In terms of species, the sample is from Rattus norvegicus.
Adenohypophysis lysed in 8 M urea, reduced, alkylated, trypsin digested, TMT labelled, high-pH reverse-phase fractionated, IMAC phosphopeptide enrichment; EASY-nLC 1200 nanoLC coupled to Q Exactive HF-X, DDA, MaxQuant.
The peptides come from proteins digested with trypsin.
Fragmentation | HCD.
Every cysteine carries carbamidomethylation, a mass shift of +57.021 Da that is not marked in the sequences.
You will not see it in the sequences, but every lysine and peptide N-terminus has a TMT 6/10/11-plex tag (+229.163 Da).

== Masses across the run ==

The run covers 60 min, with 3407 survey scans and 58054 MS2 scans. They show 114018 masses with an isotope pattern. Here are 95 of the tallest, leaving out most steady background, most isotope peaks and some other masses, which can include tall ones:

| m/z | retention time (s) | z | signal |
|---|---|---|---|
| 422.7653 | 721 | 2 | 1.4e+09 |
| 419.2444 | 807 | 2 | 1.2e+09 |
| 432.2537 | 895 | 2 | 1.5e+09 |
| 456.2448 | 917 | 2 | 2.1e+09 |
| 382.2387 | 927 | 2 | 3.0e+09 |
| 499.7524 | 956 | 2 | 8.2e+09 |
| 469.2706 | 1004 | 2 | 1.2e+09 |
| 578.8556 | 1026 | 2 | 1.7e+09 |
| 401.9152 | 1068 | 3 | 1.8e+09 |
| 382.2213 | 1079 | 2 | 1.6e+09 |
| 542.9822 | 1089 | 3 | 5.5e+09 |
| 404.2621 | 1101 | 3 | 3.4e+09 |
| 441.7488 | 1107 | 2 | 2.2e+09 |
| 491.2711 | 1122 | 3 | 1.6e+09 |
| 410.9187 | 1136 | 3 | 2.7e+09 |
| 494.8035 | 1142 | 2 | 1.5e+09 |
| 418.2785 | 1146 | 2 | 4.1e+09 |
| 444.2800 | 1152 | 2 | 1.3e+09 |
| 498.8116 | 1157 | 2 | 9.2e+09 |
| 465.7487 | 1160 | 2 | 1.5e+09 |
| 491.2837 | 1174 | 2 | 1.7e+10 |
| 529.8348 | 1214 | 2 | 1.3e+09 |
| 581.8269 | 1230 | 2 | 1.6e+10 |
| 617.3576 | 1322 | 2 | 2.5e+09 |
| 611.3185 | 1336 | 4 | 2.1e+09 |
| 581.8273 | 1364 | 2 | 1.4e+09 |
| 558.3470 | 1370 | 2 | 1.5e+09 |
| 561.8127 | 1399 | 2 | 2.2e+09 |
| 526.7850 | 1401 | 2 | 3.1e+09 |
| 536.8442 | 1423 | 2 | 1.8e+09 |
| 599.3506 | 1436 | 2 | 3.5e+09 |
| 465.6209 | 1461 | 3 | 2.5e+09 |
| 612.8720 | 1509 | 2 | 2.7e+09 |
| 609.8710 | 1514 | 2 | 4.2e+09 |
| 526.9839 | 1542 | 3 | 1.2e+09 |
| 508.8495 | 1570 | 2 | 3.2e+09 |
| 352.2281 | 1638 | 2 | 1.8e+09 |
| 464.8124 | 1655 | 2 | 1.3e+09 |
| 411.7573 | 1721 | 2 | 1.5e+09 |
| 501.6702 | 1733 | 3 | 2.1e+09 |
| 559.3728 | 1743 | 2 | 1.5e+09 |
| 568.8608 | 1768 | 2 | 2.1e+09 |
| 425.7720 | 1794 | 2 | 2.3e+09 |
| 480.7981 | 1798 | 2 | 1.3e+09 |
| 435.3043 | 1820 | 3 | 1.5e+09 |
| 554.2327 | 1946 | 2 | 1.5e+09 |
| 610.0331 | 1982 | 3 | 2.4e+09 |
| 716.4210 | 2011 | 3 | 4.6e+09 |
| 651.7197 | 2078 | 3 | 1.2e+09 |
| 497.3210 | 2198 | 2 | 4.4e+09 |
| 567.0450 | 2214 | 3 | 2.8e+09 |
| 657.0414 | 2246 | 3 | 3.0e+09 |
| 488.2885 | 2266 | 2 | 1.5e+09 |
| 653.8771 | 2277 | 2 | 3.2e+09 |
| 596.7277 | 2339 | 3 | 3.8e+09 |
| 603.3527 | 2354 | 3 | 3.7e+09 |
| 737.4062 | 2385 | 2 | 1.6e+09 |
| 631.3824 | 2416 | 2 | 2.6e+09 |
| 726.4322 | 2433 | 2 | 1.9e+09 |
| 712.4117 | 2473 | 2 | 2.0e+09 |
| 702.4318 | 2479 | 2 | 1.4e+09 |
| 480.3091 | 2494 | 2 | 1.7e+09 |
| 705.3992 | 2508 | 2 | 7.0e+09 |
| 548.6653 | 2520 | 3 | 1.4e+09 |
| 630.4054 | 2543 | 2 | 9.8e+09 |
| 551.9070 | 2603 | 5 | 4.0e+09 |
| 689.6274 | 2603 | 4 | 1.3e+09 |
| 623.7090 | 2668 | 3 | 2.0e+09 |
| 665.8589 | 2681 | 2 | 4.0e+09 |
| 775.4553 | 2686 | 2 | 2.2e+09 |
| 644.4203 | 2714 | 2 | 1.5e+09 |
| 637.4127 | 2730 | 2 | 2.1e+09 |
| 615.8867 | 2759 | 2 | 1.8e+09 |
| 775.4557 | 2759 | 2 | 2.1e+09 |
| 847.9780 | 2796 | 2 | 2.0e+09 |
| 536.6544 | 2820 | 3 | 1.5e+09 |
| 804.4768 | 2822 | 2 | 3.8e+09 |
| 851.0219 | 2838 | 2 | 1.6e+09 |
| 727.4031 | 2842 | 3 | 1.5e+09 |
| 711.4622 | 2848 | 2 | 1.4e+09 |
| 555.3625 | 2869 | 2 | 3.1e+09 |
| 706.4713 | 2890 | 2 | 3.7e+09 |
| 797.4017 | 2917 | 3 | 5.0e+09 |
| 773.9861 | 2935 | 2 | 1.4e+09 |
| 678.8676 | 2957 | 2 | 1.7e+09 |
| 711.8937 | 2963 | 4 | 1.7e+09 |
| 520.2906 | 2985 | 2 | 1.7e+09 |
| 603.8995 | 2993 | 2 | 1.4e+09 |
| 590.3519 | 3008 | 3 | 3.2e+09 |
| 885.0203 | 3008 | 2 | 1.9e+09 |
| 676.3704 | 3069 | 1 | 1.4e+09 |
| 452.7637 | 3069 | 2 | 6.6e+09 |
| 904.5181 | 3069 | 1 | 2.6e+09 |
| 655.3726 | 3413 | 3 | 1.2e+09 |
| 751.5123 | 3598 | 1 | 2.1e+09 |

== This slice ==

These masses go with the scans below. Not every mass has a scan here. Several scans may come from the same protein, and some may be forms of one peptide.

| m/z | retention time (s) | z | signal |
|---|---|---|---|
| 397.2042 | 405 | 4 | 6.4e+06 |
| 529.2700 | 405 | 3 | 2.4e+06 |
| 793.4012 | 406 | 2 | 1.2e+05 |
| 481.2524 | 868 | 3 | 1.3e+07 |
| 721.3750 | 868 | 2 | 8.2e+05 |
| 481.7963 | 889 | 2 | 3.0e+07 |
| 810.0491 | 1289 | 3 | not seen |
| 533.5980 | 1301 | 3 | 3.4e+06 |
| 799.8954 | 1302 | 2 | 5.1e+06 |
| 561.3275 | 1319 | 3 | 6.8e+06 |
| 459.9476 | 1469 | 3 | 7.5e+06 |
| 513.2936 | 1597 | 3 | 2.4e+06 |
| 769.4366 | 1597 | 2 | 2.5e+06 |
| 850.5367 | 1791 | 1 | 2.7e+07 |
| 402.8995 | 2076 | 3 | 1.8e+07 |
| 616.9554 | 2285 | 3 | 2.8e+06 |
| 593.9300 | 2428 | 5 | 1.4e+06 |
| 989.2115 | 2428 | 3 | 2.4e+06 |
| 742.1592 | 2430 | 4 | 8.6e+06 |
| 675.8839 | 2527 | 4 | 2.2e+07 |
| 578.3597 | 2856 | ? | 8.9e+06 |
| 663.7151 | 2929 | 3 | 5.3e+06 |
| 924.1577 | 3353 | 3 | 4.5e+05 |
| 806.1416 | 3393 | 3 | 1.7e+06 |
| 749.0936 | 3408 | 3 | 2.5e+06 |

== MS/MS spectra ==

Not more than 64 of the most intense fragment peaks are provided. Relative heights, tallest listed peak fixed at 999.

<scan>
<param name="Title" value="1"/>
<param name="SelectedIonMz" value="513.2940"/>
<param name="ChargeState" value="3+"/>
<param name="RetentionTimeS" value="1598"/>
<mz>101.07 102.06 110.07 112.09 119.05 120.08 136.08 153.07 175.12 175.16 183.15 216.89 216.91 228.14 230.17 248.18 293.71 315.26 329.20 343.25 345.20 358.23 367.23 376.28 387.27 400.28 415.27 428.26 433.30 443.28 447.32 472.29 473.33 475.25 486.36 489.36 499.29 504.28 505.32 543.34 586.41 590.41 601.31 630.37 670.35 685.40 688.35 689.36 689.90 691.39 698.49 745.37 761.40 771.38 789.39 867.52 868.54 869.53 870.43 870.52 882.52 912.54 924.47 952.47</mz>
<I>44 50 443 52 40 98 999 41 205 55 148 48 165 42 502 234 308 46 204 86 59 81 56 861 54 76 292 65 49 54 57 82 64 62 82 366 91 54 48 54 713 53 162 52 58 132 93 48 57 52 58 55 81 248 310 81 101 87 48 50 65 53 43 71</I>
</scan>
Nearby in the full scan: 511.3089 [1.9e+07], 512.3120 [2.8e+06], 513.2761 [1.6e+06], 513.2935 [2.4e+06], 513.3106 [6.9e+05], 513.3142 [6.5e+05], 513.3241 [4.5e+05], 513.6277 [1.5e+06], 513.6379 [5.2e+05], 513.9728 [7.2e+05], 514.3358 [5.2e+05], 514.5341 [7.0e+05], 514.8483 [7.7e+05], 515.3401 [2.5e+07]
Peptide call: QQDSTYPIK
Match probability: 0.99
Also possible: none in contention
Source protein: Dolichyl-diphosphooligosaccharide--protein glycosyltransferase subunit STT3A (Stt3a, A0A8I6AND0)
Ion assignments: 136.08: imm(Y) | 376.28: y1 | 586.41: y3 | 230.17: whole tag | 489.36: y2 | 789.39: b5 | 293.71: y3++ | 771.38: b5-H2O | 601.31: b3 | 688.35: b4 | 761.40: a5 | 358.23: b1 | 952.47: b6 | 101.07: imm(Q) | 924.47: a6

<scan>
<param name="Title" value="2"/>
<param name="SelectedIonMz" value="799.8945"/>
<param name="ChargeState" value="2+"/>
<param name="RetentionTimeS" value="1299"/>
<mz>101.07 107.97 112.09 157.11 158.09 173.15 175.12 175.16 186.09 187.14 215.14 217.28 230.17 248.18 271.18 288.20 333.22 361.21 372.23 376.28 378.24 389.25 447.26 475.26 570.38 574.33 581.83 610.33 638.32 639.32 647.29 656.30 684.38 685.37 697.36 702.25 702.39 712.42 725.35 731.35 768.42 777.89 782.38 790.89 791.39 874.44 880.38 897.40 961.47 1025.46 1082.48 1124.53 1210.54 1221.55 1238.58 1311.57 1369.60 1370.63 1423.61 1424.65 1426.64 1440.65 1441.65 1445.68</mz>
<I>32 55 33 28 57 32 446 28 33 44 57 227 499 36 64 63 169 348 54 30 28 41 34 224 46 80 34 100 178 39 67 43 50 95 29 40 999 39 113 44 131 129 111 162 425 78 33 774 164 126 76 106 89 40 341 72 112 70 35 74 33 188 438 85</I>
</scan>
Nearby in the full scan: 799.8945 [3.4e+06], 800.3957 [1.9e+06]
Peptide call: MNYSGDQGQTIR
Match probability: 0.99
Also possible: none in contention
Source protein: E3 ubiquitin-protein ligase UBR4 (Ubr4, Q2TL32)
Ion assignments: 702.39: y6 | 897.40: b6 | 230.17: whole tag | 175.12: y1 | 791.39: precursor-NH3++ | 361.21: b1 | 1238.58: y11 | 475.26: b2 | 638.32: b3 | 333.22: a1 | 961.47: y9 | 790.89: precursor-H2O++ | 1025.46: b7 | 725.35: b4 | 782.38: b5 | 1124.53: y10 | 610.33: a3 | 685.37: y6-NH3 | 1210.54: b9 | 574.33: y5 | 874.44: y8 | 1082.48: b8 | 1311.57: b10 | 271.18: y2-NH3 | 288.20: y2 | 215.14: internal TI | 158.09: y1-NH3 | 372.23: y3-NH3 | 684.38: y6-H2O | 187.14: internal TI-CO | 389.25: y3 | 1221.55: y11-NH3 | 447.26: a2 | 880.38: b6-NH3 | 186.09: internal QG | 112.09: imm(R-NH3) | 101.07: imm(Q) | 157.11: y1-H2O

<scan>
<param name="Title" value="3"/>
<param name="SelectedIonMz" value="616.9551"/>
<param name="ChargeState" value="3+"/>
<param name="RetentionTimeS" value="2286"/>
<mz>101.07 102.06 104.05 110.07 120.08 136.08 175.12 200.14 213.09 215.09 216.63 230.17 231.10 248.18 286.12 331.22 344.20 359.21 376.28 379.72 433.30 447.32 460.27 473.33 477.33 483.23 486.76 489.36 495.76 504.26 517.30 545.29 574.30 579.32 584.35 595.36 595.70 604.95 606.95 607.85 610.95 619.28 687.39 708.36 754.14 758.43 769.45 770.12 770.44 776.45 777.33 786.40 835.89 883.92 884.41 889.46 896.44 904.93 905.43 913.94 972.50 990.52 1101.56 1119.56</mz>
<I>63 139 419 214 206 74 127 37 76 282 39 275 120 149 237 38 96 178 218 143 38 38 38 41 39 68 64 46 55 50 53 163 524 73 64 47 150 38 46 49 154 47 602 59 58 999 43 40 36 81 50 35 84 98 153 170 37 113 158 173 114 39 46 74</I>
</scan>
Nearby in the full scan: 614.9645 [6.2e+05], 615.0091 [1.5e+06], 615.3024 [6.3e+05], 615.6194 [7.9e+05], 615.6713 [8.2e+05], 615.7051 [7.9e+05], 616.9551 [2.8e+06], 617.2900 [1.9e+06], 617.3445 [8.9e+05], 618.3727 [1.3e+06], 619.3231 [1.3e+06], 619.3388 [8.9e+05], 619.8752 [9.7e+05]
Peptide call: FAMEQ[+0.9840]SFSADTGGGGR at M+1
Match probability: 0.30
Also possible: FAMEQSFSADTGGGGR at M+2, 0.05
Source protein: E3 ubiquitin-protein ligase UBR4 (Ubr4, Q2TL32), if the peptide is right
Ion assignments for the first candidate: 104.05: imm(M) | 230.17: whole tag | 120.08: imm(F) | 610.95: precursor-NH3+++ | 102.06: imm(E) | 175.12: y1 | 579.32: b3 | 708.36: b4 | 504.26: y6 | 619.28: y7

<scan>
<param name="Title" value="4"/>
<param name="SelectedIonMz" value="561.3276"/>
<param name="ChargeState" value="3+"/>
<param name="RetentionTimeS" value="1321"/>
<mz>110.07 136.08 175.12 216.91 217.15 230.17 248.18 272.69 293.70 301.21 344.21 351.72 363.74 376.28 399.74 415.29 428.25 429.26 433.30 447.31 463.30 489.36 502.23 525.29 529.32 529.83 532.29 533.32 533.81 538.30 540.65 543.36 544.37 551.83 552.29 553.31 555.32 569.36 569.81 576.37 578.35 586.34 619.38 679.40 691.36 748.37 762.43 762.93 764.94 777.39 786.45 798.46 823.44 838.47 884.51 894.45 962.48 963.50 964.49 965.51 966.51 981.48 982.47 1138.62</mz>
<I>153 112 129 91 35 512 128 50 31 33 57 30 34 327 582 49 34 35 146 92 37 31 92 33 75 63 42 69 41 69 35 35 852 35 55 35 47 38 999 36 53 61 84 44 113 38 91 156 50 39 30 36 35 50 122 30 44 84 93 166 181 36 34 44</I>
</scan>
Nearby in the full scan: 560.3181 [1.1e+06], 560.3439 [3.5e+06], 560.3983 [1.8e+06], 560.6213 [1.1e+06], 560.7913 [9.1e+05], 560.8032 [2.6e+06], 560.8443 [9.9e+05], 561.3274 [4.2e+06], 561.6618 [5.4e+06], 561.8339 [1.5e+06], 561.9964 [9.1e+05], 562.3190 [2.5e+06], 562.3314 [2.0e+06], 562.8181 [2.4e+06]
Peptide call: LSRPDGPADPAK
Match probability: 0.99
Also possible: none in contention
Source protein: Retinoic acid induced 1 (Rai1, A0A0G2K4G0)
Ion assignments: 569.81: b9++ | 544.37: y3 | 399.74: b5++ | 230.17: whole tag | 376.28: y1 | 884.51: y7 | 447.31: y2 | 272.69: y3++ | 838.47: b6-NH3 | 555.32: precursor-H2O+++ | 1138.62: b9 | 569.36: b3-NH3 | 798.46: b5 | 428.25: b6++ | 293.70: b3++

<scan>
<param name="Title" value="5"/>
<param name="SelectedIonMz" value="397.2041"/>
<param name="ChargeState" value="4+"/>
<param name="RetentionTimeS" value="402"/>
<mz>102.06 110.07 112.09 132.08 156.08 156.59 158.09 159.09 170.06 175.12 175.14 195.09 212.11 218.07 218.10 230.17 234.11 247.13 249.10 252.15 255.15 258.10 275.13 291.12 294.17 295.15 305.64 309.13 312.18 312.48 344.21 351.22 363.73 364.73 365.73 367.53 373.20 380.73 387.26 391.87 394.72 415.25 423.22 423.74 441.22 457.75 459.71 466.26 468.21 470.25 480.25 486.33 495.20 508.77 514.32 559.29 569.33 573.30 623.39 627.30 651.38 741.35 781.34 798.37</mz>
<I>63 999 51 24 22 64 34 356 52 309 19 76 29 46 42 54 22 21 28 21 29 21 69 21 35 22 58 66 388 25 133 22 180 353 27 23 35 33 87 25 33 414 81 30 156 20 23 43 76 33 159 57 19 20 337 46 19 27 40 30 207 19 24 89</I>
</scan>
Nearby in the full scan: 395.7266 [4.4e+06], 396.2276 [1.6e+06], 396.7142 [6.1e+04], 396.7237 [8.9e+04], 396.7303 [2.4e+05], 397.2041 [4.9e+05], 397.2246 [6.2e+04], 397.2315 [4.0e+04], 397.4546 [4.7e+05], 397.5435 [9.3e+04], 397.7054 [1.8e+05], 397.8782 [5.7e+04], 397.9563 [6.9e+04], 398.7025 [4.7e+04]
Peptide call: NAVHHGNWEHR
Match probability: 0.99
Also possible: none in contention
Source protein: Glucosidase, alpha; neutral C (Ganc, D4A7G5)
Ion assignments: 110.07: imm(H) | 415.25: b2 | 312.18: y2 | 159.09: imm(W) | 514.32: b3 | 175.12: y1 | 651.38: b4 | 480.25: b7++ | 441.22: y3 | 344.21: b1 | 798.37: y6 | 387.26: a2 | 195.09: internal HG | 468.21: y7++ | 275.13: internal HH | 309.13: internal HGN | 156.59: y2++ | 102.06: imm(E) | 305.64: y4-NH3++ | 486.33: a3 | 230.17: whole tag | 112.09: imm(R-NH3) | 623.39: a4 | 294.17: y2-H2O | 158.09: y1-NH3 | 394.72: b5++ | 627.30: y4 | 212.11: y3-H2O++ | 573.30: b8++ | 312.48: y7+++ | 781.34: y6-NH3 | 459.71: y7-NH3++ | 295.15: y2-NH3 | 247.13: internal HH-CO | 741.35: y5

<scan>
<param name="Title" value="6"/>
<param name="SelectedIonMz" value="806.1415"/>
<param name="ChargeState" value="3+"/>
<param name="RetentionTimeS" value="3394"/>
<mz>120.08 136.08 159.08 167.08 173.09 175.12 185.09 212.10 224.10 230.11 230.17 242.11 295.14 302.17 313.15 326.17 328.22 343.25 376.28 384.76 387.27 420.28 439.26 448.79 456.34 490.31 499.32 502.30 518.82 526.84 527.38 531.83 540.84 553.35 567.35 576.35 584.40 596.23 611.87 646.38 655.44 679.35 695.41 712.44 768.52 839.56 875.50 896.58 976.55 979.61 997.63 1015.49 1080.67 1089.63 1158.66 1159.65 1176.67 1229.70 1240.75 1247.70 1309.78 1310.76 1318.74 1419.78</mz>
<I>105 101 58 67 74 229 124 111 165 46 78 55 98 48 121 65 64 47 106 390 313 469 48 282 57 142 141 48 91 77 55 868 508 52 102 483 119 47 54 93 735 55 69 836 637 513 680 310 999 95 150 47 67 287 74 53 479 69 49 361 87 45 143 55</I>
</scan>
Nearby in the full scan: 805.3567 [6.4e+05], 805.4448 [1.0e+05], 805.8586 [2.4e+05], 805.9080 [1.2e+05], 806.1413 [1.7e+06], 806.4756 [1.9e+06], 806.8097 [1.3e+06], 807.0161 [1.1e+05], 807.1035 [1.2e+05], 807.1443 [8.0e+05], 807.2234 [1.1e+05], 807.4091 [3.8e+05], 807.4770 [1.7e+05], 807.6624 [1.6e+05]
Peptide call: LLAGALAGTTAASLTYPLDLVR
Match probability: 0.99
Also possible: none in contention
Source protein: Mitochondrial coenzyme A transporter SLC25A42 (Slc25a42, P0C546)
Ion assignments: 976.55: y8 | 712.44: y6 | 655.44: b5 | 875.50: y7 | 768.52: b6 | 839.56: b7 | 1176.67: y10 | 1247.70: y11 | 387.27: y3 | 896.58: b8 | 1089.63: y9 | 175.12: y1 | 997.63: b9 | 1318.74: y12 | 584.40: b4 | 212.10: internal AGT-H2O | 136.08: imm(Y) | 979.61: b9-H2O | 1309.78: b13-H2O | 230.17: whole tag | 1158.66: y10-H2O | 173.09: internal TA | 1229.70: y11-H2O | 695.41: y6-NH3 | 1080.67: b10-H2O | 326.17: internal PLD | 159.08: internal GT | 456.34: b2 | 1419.78: y13 | 1240.75: b12 | 302.17: internal SLT | 502.30: y4 | 439.26: internal PLDL | 343.25: b1 | 230.11: internal AGT

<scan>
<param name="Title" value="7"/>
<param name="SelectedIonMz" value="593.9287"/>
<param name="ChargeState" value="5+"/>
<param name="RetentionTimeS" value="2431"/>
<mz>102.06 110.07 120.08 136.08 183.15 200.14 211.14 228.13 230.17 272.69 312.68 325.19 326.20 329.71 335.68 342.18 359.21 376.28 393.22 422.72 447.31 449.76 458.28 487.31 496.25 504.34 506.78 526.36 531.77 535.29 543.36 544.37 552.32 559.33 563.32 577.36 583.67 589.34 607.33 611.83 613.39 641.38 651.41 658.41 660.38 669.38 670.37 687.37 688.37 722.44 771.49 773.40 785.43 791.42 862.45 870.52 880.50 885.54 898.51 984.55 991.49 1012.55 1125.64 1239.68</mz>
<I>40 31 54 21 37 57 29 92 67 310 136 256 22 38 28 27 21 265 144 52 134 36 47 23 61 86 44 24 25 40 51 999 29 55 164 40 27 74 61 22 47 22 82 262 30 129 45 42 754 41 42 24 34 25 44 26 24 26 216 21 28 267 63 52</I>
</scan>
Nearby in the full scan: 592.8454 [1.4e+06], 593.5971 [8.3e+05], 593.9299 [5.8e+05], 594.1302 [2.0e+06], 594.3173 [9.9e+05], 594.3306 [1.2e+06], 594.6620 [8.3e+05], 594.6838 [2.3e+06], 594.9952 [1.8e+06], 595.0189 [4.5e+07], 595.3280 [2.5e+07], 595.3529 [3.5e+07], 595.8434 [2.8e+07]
Peptide call: AYLLQNLNEEGSTEKPSQEK
Match probability: 0.60
Also possible: none in contention
Source protein: E3 ubiquitin-protein ligase UBR4 (Ubr4, Q2TL32), if the peptide is right
Ion assignments: 376.28: y1 | 230.17: whole tag | 102.06: imm(E) | 577.36: b3 | 487.31: y2-H2O | 136.08: imm(Y)

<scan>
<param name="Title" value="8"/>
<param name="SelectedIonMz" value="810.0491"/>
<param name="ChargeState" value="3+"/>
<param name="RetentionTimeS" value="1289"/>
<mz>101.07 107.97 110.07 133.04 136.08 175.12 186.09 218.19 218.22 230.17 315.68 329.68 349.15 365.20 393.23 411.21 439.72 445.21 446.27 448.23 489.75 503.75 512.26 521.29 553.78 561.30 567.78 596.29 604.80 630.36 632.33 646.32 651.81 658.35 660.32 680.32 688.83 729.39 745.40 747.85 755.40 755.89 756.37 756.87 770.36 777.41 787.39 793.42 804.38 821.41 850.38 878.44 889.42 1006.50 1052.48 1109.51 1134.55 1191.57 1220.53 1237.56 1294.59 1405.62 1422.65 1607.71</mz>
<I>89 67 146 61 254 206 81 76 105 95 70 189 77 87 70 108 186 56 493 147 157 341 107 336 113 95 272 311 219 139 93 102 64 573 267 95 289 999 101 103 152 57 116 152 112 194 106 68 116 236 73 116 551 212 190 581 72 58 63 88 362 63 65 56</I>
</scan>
Peptide call: YQHYGQQGQGYCPADTAVR
Match probability: 0.99
Also possible: none in contention
Source protein: Retinoic acid induced 1 (Rai1, A0A0G2K4G0)
Ion assignments: 729.39: y7 | 1109.51: y10 | 658.35: b3 | 889.42: y8 | 446.27: y4 | 1294.59: y12 | 503.75: b6++ | 521.29: b2 | 596.29: b8++ | 688.83: b10++ | 567.78: b7++ | 660.32: b9++ | 136.08: imm(Y) | 821.41: b4 | 1006.50: b6 | 175.12: y1 | 1052.48: y9 | 329.68: b3++ | 439.72: b5++ | 110.07: imm(H) | 630.36: a3 | 878.44: b5 | 770.36: b11++ | 411.21: b4++ | 680.32: b10-NH3++ | 230.17: whole tag | 561.30: y5 | 632.33: y6 | 101.07: imm(Q) | 1237.56: y11 | 365.20: y7++ | 186.09: internal GQ | 349.15: internal YGQ | 850.38: b12++ | 1134.55: b7 | 393.23: b1 | 793.42: a4 | 1422.65: y13 | 651.81: b9-NH3++ | 1220.53: y11-NH3 | 1405.62: y13-NH3 | 133.04: imm(C(cam)) | 1191.57: b8 | 445.21: y8++

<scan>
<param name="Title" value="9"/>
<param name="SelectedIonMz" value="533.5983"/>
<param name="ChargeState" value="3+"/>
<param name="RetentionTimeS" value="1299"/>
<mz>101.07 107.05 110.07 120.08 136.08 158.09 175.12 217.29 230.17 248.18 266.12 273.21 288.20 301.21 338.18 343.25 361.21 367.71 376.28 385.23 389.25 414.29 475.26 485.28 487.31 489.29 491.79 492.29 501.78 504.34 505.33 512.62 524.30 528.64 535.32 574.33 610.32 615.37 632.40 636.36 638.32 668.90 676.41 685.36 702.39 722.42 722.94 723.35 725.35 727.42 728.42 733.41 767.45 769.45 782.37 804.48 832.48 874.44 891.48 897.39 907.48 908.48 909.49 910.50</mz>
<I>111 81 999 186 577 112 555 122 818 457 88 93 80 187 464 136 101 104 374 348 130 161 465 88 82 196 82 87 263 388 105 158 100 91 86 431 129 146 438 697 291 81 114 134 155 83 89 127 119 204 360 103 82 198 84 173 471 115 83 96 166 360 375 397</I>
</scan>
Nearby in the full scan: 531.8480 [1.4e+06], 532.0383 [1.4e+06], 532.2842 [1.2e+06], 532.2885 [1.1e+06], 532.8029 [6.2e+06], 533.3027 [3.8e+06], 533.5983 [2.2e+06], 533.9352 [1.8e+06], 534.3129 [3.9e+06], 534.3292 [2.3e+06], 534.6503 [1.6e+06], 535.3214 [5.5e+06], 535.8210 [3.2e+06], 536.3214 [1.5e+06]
Same neutral mass as scan 2, in a different charge state and at about the same time. Shared peaks include scan 2's b5, b6, y1, y2, y3, y5, y6 and y8.
Peptide call: MNYSGDQGQTIR
Match probability: 0.99
Also possible: none in contention
Source protein: E3 ubiquitin-protein ligase UBR4 (Ubr4, Q2TL32)
Ion assignments: 230.17: whole tag | 136.08: imm(Y) | 175.12: y1 | 475.26: b2 | 574.33: y5 | 638.32: b3 | 702.39: y6 | 685.36: y6-NH3 | 389.25: y3 | 610.32: a3 | 725.35: b4 | 874.44: y8 | 158.09: y1-NH3 | 101.07: imm(Q) | 361.21: b1 | 897.39: b6 | 782.37: b5 | 288.20: y2

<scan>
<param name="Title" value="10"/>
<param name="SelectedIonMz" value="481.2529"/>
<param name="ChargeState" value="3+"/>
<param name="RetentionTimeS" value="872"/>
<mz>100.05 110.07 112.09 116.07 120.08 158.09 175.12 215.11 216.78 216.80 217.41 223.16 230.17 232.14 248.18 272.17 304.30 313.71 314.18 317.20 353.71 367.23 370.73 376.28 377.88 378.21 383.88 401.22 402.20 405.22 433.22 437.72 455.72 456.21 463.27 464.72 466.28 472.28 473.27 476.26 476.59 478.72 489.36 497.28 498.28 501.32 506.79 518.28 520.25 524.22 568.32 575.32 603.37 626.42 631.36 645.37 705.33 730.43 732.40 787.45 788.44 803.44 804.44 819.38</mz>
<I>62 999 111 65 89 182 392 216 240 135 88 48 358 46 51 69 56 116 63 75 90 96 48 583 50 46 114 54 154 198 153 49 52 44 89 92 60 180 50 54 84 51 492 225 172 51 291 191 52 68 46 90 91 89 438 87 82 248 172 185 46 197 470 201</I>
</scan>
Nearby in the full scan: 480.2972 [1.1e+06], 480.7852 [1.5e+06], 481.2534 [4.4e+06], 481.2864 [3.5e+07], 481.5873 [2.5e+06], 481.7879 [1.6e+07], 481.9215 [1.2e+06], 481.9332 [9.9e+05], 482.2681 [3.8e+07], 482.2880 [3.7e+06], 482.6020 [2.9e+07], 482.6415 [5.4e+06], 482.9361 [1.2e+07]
Peptide call: HFSSDAAPQPR
Match probability: 0.99
Also possible: none in contention
Source protein: E3 ubiquitin-protein ligase UBR4 (Ubr4, Q2TL32)
Ion assignments: 110.07: imm(H) | 175.12: y1 | 230.17: whole tag | 497.28: y4 | 158.09: y1-NH3 | 402.20: b5++ | 112.09: imm(R-NH3) | 367.23: b1 | 464.72: y9++ | 120.08: imm(F) | 272.17: y2 | 455.72: y9-H2O++ | 437.72: b6++ | 568.32: y5 | 456.21: y9-NH3++

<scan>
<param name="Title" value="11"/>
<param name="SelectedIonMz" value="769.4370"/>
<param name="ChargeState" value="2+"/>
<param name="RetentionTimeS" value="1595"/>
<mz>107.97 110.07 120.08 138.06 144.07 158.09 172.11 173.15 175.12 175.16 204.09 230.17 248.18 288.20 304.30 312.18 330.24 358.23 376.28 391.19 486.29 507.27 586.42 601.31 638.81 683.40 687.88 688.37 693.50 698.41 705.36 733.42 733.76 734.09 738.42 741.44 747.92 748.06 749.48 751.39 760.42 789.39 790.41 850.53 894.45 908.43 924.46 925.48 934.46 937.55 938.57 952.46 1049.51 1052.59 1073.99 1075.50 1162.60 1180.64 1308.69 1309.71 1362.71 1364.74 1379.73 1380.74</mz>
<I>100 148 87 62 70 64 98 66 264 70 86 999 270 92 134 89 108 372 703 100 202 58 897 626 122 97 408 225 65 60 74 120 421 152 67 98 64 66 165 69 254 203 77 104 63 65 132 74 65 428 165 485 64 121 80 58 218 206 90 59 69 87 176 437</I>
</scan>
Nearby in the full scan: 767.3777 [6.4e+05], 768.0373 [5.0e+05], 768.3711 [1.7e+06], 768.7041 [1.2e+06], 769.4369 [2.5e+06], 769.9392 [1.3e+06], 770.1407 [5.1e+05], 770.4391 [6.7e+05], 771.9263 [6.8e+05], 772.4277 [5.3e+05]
Same neutral mass as scan 1, in a different charge state and at about the same time. Recurring here: scan 1's b1, b3, b5, b6, y1 and y3.
Peptide call: QQDSTYPIK
Match probability: 0.99
Also possible: none in contention
Source protein: Dolichyl-diphosphooligosaccharide--protein glycosyltransferase subunit STT3A (Stt3a, A0A8I6AND0)
Ion assignments: 230.17: whole tag | 586.42: y3 | 376.28: y1 | 601.31: b3 | 952.46: b6 | 937.55: y6 | 358.23: b1 | 760.42: precursor-H2O++ | 1162.60: b8 | 1180.64: y8 | 789.39: b5 | 486.29: b2 | 749.48: y4 | 924.46: a6 | 1052.59: y7 | 330.24: a1 | 850.53: y5 | 934.46: b6-H2O | 1049.51: b7

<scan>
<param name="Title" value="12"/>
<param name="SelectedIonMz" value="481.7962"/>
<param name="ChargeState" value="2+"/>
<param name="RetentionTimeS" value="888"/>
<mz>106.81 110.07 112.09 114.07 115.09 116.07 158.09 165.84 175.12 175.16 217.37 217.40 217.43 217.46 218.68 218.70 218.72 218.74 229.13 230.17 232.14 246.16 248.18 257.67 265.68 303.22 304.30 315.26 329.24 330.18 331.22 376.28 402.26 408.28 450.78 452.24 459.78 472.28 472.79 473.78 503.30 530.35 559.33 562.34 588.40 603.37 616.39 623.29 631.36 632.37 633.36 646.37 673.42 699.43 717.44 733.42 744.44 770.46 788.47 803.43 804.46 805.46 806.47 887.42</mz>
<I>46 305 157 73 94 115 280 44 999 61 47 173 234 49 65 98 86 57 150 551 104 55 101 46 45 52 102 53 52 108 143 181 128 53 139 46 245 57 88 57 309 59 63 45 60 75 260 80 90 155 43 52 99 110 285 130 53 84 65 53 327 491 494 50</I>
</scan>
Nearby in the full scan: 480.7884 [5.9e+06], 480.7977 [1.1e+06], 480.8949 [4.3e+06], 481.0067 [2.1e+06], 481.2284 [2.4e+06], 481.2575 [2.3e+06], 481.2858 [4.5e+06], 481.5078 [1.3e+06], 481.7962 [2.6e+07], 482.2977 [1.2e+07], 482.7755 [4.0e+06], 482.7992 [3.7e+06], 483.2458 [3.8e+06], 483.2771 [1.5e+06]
Peptide call: TATITAR
Match probability: 0.95
Also possible: none in contention
Source protein: E3 ubiquitin-protein ligase UBR4 (Ubr4, Q2TL32)
Ion assignments: 175.12: y1 | 230.17: whole tag | 503.30: b3 | 717.44: b5 | 158.09: y1-NH3 | 616.39: b4 | 112.09: imm(R-NH3) | 632.37: y6 | 229.13: y2-NH3 | 331.22: b1 | 402.26: b2 | 699.43: b5-H2O | 330.18: y3-NH3 | 472.79: precursor-H2O++ | 770.46: b6-H2O | 788.47: b6 | 588.40: a4 | 246.16: y2 | 303.22: a1

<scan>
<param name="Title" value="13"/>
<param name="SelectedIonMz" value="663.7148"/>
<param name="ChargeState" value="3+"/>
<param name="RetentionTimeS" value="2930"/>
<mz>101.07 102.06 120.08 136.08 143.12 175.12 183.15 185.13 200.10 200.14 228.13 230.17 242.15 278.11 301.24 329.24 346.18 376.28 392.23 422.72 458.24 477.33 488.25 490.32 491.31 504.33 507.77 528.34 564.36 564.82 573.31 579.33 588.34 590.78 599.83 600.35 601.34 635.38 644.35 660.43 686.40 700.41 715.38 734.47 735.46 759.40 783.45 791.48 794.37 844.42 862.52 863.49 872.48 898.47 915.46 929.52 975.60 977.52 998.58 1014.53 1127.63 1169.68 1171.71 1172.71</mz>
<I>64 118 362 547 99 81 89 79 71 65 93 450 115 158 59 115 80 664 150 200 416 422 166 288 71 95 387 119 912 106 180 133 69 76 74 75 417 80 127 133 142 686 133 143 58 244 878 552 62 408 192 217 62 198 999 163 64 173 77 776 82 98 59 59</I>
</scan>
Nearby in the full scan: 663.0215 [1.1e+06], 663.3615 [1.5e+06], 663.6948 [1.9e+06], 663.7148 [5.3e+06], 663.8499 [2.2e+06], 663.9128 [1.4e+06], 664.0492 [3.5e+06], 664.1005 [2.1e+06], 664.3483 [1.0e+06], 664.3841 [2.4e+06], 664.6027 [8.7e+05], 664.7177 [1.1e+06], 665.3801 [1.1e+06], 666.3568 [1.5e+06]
Peptide call: LGEDAEAVLAGAVSTK
Match probability: 0.99
Also possible: none in contention
Source protein: Mitochondrial coenzyme A transporter SLC25A42 (Slc25a42, P0C546)
Ion assignments: 915.46: b7 | 564.36: y3 | 1014.53: b8 | 376.28: y1 | 791.48: y6 | 230.17: whole tag | 477.33: y2 | 844.42: b6 | 862.52: y7 | 734.47: y5 | 715.38: b5 | 644.35: b4 | 102.06: imm(E) | 242.15: internal LAG | 228.13: internal GAV | 1127.63: b9 | 200.10: internal AGA | 975.60: y8

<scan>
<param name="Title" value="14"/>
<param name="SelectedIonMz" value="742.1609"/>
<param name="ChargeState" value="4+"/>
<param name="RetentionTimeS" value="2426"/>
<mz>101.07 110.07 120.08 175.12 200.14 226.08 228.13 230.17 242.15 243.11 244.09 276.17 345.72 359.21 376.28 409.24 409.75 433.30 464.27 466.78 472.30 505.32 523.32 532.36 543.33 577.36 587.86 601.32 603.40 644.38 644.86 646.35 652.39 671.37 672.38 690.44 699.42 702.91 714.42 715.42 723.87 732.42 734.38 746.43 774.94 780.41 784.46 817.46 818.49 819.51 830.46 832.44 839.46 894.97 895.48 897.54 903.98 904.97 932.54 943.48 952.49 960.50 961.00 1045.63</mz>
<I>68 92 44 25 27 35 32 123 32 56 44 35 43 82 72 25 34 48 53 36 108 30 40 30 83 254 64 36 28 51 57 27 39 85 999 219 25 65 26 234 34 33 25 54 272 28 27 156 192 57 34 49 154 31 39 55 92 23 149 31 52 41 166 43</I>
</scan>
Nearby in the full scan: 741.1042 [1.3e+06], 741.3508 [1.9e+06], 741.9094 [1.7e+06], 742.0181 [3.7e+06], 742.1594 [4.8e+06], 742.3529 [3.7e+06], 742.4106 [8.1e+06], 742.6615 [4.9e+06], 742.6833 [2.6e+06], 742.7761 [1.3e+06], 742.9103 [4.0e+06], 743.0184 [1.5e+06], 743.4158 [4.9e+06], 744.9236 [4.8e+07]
Peptide call: AYLLQNLNEEGSTEKPSQEK
Match probability: 0.99
Also possible: none in contention
Source protein: E3 ubiquitin-protein ligase UBR4 (Ubr4, Q2TL32)
Ion assignments: 774.94: y10++ | 577.36: b3 | 690.44: b4 | 961.00: y13++ | 817.46: y5 | 839.46: y11++ | 932.54: b6 | 230.17: whole tag | 903.98: y12++ | 376.28: y1 | 101.07: imm(Q) | 702.91: y8++ | 587.86: y6++ | 243.11: internal QN | 746.43: y9++ | 464.27: b2 | 952.49: y13-NH3++ | 244.09: internal NE | 1045.63: b7 | 652.39: y7++ | 895.48: y12-H2O++ M+1 | 226.08: internal NE-H2O | 830.46: y11-H2O++ | 228.13: internal NL | 242.15: internal LQ | 894.97: y12-H2O++ | 505.32: y2 | 200.14: internal NL-CO | 409.24: y5++

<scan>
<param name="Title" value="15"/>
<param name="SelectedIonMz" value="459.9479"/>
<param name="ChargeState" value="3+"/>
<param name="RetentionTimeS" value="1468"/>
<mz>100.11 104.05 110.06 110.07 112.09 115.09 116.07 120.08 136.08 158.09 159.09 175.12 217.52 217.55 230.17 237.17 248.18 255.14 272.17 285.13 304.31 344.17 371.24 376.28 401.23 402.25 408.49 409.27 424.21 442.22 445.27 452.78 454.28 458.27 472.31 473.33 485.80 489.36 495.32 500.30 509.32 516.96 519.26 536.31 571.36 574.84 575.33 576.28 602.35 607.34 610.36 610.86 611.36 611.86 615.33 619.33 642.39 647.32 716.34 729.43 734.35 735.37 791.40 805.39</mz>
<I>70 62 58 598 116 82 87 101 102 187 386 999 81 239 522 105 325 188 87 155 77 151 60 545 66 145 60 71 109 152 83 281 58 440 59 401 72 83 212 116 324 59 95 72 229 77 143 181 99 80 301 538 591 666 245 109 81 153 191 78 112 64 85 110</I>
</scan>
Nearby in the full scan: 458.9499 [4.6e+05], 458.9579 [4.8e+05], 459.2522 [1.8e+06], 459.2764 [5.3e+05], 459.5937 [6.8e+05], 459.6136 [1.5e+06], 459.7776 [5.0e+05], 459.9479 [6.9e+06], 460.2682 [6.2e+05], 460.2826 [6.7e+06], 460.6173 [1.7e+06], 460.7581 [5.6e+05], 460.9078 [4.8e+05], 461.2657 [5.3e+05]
Peptide call: KSETIWR
Match probability: 0.95
Also possible: none in contention
Source protein: Histocompatibility 2, class II antigen E alpha (RT1-Da, Q6MG98)
Ion assignments: 175.12: y1 | 230.17: whole tag | 159.09: imm(W) | 509.32: b5++ | 452.78: b4++ | 158.09: y1-NH3 | 344.17: y2-NH3 | 402.25: b3++ | 575.33: y4 | 112.09: imm(R-NH3) | 602.35: b6++ | 791.40: y6 | 454.28: precursor-NH3+++
Another precursor seems to contribute: SSDGASALSVPR (3+, m/z 459.25): 272.17: y2 | 371.24: y3 | 458.27: y4 | 519.26: b3 | 576.28: b4 | 642.39: y6 | 647.32: b5 | 734.35: b6 | 805.39: b7

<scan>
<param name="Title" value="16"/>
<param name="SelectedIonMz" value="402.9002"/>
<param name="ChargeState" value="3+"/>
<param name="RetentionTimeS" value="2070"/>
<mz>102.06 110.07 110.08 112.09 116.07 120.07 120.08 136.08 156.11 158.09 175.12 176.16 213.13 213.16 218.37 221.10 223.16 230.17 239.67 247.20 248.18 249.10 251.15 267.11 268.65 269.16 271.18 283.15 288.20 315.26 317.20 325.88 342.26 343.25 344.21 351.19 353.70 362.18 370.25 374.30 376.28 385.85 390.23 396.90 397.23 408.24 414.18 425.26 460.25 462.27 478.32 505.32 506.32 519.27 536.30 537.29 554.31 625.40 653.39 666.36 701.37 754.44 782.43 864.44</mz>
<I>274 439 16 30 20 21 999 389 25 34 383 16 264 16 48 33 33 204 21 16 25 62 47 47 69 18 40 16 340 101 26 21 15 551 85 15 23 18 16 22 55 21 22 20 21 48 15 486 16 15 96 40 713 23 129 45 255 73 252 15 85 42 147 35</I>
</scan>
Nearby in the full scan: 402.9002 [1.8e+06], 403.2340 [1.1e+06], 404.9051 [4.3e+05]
Peptide call: LYFEHLR
Match probability: 0.99
Also possible: none in contention
Source protein: Glucosidase, alpha; neutral C (Ganc, D4A7G5)
Ion assignments: 120.08: imm(F) | 506.32: b2 | 343.25: b1 | 425.26: y3 | 110.07: imm(H) | 136.08: imm(Y) | 175.12: y1 | 288.20: y2 | 102.06: imm(E) | 213.13: y3++ | 554.31: y4 | 653.39: b3 | 230.17: whole tag | 782.43: b4 | 536.30: y4-H2O | 315.26: a1 | 478.32: a2 | 701.37: y5 | 625.40: a3 | 268.65: y4-H2O++ | 249.10: internal EH-H2O | 408.24: y3-NH3 | 251.15: internal HL | 267.11: internal EH | 754.44: a4 | 271.18: y2-NH3 | 864.44: y6 | 158.09: y1-NH3 | 223.16: internal HL-CO | 112.09: imm(R-NH3) | 397.23: precursor-H2O+++ M+1 | 396.90: precursor-H2O+++ | 460.25: b5++ | 351.19: y5++ | 414.18: internal FEH

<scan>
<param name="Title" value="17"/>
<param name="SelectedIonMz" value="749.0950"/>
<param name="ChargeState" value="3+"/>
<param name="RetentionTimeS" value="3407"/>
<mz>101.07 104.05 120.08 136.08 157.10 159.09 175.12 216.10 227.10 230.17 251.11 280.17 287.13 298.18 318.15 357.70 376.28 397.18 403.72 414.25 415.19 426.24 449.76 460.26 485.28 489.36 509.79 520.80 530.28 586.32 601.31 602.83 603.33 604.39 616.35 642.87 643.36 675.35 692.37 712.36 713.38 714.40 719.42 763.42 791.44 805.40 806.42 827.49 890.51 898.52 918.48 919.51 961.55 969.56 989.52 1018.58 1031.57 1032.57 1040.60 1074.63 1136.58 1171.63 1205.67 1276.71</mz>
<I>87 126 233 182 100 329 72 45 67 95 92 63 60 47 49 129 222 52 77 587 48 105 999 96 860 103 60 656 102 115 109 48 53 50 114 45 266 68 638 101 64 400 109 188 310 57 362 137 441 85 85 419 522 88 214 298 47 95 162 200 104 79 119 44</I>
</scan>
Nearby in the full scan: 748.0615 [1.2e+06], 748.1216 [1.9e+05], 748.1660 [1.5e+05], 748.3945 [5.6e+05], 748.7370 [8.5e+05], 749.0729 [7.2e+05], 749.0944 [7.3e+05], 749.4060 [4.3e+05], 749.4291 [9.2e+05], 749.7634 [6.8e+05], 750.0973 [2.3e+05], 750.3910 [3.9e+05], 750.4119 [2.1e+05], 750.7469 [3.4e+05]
Peptide call: DAGAGLLAAAMIAVVPGYISR
Match probability: 0.98
Also possible: none in contention
Source protein: Dolichyl-diphosphooligosaccharide--protein glycosyltransferase subunit STT3A (Stt3a, A0A8I6AND0)
Ion assignments: 692.37: y6 | 961.55: y9 | 890.51: y8 | 714.40: b6 | 791.44: y7 | 1074.63: y10 | 136.08: imm(Y) | 1040.60: b10 | 827.49: b7 | 104.05: imm(M) | 1205.67: y11 | 601.31: b5 | 230.17: whole tag | 969.56: b9 | 898.52: b8 | 1171.63: b11 | 175.12: y1 | 675.35: y6-NH3 | 603.33: y11++ | 318.15: internal PGY | 1276.71: y12

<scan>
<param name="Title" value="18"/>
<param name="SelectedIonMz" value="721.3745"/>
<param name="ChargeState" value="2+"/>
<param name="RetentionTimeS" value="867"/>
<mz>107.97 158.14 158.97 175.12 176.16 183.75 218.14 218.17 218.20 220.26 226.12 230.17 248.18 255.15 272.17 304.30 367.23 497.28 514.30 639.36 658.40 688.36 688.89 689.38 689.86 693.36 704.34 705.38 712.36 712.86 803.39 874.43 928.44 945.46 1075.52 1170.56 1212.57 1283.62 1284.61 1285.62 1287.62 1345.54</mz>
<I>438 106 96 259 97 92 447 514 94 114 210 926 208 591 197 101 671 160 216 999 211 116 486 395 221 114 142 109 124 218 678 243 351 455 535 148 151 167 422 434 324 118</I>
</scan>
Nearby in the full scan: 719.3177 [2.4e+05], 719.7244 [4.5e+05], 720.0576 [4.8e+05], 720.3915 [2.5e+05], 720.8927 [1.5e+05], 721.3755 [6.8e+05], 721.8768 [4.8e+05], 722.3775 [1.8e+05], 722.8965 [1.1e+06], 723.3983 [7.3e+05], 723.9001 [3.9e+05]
Same neutral mass as scan 10, in a different charge state and at about the same time. Recurring here: that scan's b1, y1, y2 and y4.
Peptide call: HFSSDAAPQPR
Match probability: 0.99
Also possible: none in contention
Source protein: E3 ubiquitin-protein ligase UBR4 (Ubr4, Q2TL32)
Ion assignments: 639.36: y6 | 230.17: whole tag | 803.39: b5 | 367.23: b1 | 255.15: y2-NH3 | 1075.52: y10 | 945.46: b7 | 928.44: y9 | 175.12: y1 | 874.43: b6 | 712.86: precursor-NH3++ | 514.30: b2 | 226.12: internal PQ | 272.17: y2 | 497.28: y4 | 688.36: b4

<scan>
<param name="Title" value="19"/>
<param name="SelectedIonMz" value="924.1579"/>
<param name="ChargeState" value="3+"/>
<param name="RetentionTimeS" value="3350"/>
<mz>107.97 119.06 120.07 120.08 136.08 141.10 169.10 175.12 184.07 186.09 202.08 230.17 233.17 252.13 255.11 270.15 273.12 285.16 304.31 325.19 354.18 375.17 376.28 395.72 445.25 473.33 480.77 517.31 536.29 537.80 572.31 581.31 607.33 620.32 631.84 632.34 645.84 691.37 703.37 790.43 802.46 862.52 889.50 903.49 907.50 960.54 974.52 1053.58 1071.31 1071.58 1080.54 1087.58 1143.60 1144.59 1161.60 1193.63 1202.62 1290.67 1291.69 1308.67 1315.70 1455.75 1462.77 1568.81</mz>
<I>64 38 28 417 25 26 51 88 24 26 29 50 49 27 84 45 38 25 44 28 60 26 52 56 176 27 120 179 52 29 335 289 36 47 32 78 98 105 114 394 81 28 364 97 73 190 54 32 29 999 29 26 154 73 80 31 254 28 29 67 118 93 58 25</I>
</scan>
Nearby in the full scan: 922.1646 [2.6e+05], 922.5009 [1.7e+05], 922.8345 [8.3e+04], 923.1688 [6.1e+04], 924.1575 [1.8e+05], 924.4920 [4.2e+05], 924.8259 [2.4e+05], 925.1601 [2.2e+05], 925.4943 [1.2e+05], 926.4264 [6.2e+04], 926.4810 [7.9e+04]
Peptide call: FQDAVVANSFFIMPATVADATAVR
Match probability: 0.99
Also possible: none in contention
Source protein: E3 ubiquitin-protein ligase UBR4 (Ubr4, Q2TL32)
Ion assignments: 1071.58: y11 | 120.08: imm(F) | 790.43: b5 | 889.50: b6 | 1202.62: y12 | 960.54: b7 | 517.31: y5 | 1143.60: b9-H2O | 1315.70: y13 | 703.37: y7 | 691.37: b4 | 903.49: y9 | 1455.75: b11 | 175.12: y1 | 255.11: internal ANS-H2O | 802.46: y8 | 1161.60: b9 | 632.34: y6 | 1144.59: b9-NH3 | 1308.67: b10 | 1462.77: y14 | 974.52: y10 | 536.29: y11++ | 169.10: internal PA | 230.17: whole tag | 620.32: b3 | 270.15: internal PAT | 273.12: internal ANS | 1053.58: y11-H2O | 202.08: internal NS | 1290.67: b10-H2O | 252.13: internal PAT-H2O | 186.09: internal AN | 141.10: internal PA-CO | 1568.81: b12 | 285.16: internal VAN | 184.07: internal NS-H2O

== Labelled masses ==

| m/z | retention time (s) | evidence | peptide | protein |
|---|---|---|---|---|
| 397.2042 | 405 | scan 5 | NAVHHGNWEHR | Ganc |
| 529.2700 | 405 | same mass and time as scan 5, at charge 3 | NAVHHGNWEHR | Ganc |
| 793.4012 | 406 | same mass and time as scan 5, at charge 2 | NAVHHGNWEHR | Ganc |
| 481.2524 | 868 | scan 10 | HFSSDAAPQPR | Ubr4 |
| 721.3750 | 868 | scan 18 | HFSSDAAPQPR | Ubr4 |
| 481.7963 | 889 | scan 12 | TATITAR | Ubr4 |
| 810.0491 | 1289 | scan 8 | YQHYGQQGQGYCPADTAVR | Rai1 |
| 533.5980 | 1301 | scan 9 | MNYSGDQGQTIR | Ubr4 |
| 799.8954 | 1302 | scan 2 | MNYSGDQGQTIR | Ubr4 |
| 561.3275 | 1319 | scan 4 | LSRPDGPADPAK | Rai1 |
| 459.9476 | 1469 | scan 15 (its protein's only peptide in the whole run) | KSETIWR | RT1-Da (rests on one peptide) |
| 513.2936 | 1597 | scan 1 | QQDSTYPIK | Stt3a |
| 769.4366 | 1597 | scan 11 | QQDSTYPIK | Stt3a |
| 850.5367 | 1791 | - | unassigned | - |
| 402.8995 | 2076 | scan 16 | LYFEHLR | Ganc |
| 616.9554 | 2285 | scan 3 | FAMEQ[+0.9840]SFSADTGGGGR at M+1 (only a guess) | Ubr4, if the peptide is right |
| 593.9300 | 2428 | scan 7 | AYLLQNLNEEGSTEKPSQEK (uncertain) | Ubr4, if the peptide is right |
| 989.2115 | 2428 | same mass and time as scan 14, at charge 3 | AYLLQNLNEEGSTEKPSQEK | Ubr4 |
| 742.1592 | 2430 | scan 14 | AYLLQNLNEEGSTEKPSQEK | Ubr4 |
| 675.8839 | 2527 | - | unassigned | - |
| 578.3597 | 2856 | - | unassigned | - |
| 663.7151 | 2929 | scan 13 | LGEDAEAVLAGAVSTK | Slc25a42 |
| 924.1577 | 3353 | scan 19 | FQDAVVANSFFIMPATVADATAVR | Ubr4 |
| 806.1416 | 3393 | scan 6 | LLAGALAGTTAASLTYPLDLVR | Slc25a42 |
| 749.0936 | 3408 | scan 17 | DAGAGLLAAAMIAVVPGYISR | Stt3a |

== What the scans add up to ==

- Scans 1, 11 and 17: 2 peptides of Dolichyl-diphosphooligosaccharide--protein glycosyltransferase subunit STT3A (Stt3a, A0A8I6AND0). These scans cover residues 188-208 and 493-501 of its 753 residues.
- Scans 2, 9, 10, 12, 14, 18 and 19: 5 peptides of E3 ubiquitin-protein ligase UBR4 (Ubr4, Q2TL32). These scans cover residues 273-296, 923-933, 1176-1195, 1875-1886 and 2274-2280 of its 5194 residues. Scans 3 and 7 may belong here too.
- Scans 4 and 8: 2 peptides of Retinoic acid induced 1 (Rai1, A0A0G2K4G0). These scans cover residues 293-311 and 1734-1745 of its 1887 residues.
- Scans 5 and 16: 2 peptides of Glucosidase, alpha; neutral C (Ganc, D4A7G5). These scans cover residues 158-164 and 527-537 of its 913 residues.
- Scans 6 and 13: 2 peptides of Mitochondrial coenzyme A transporter SLC25A42 (Slc25a42, P0C546). These scans cover residues 12-27 and 135-156 of its 318 residues.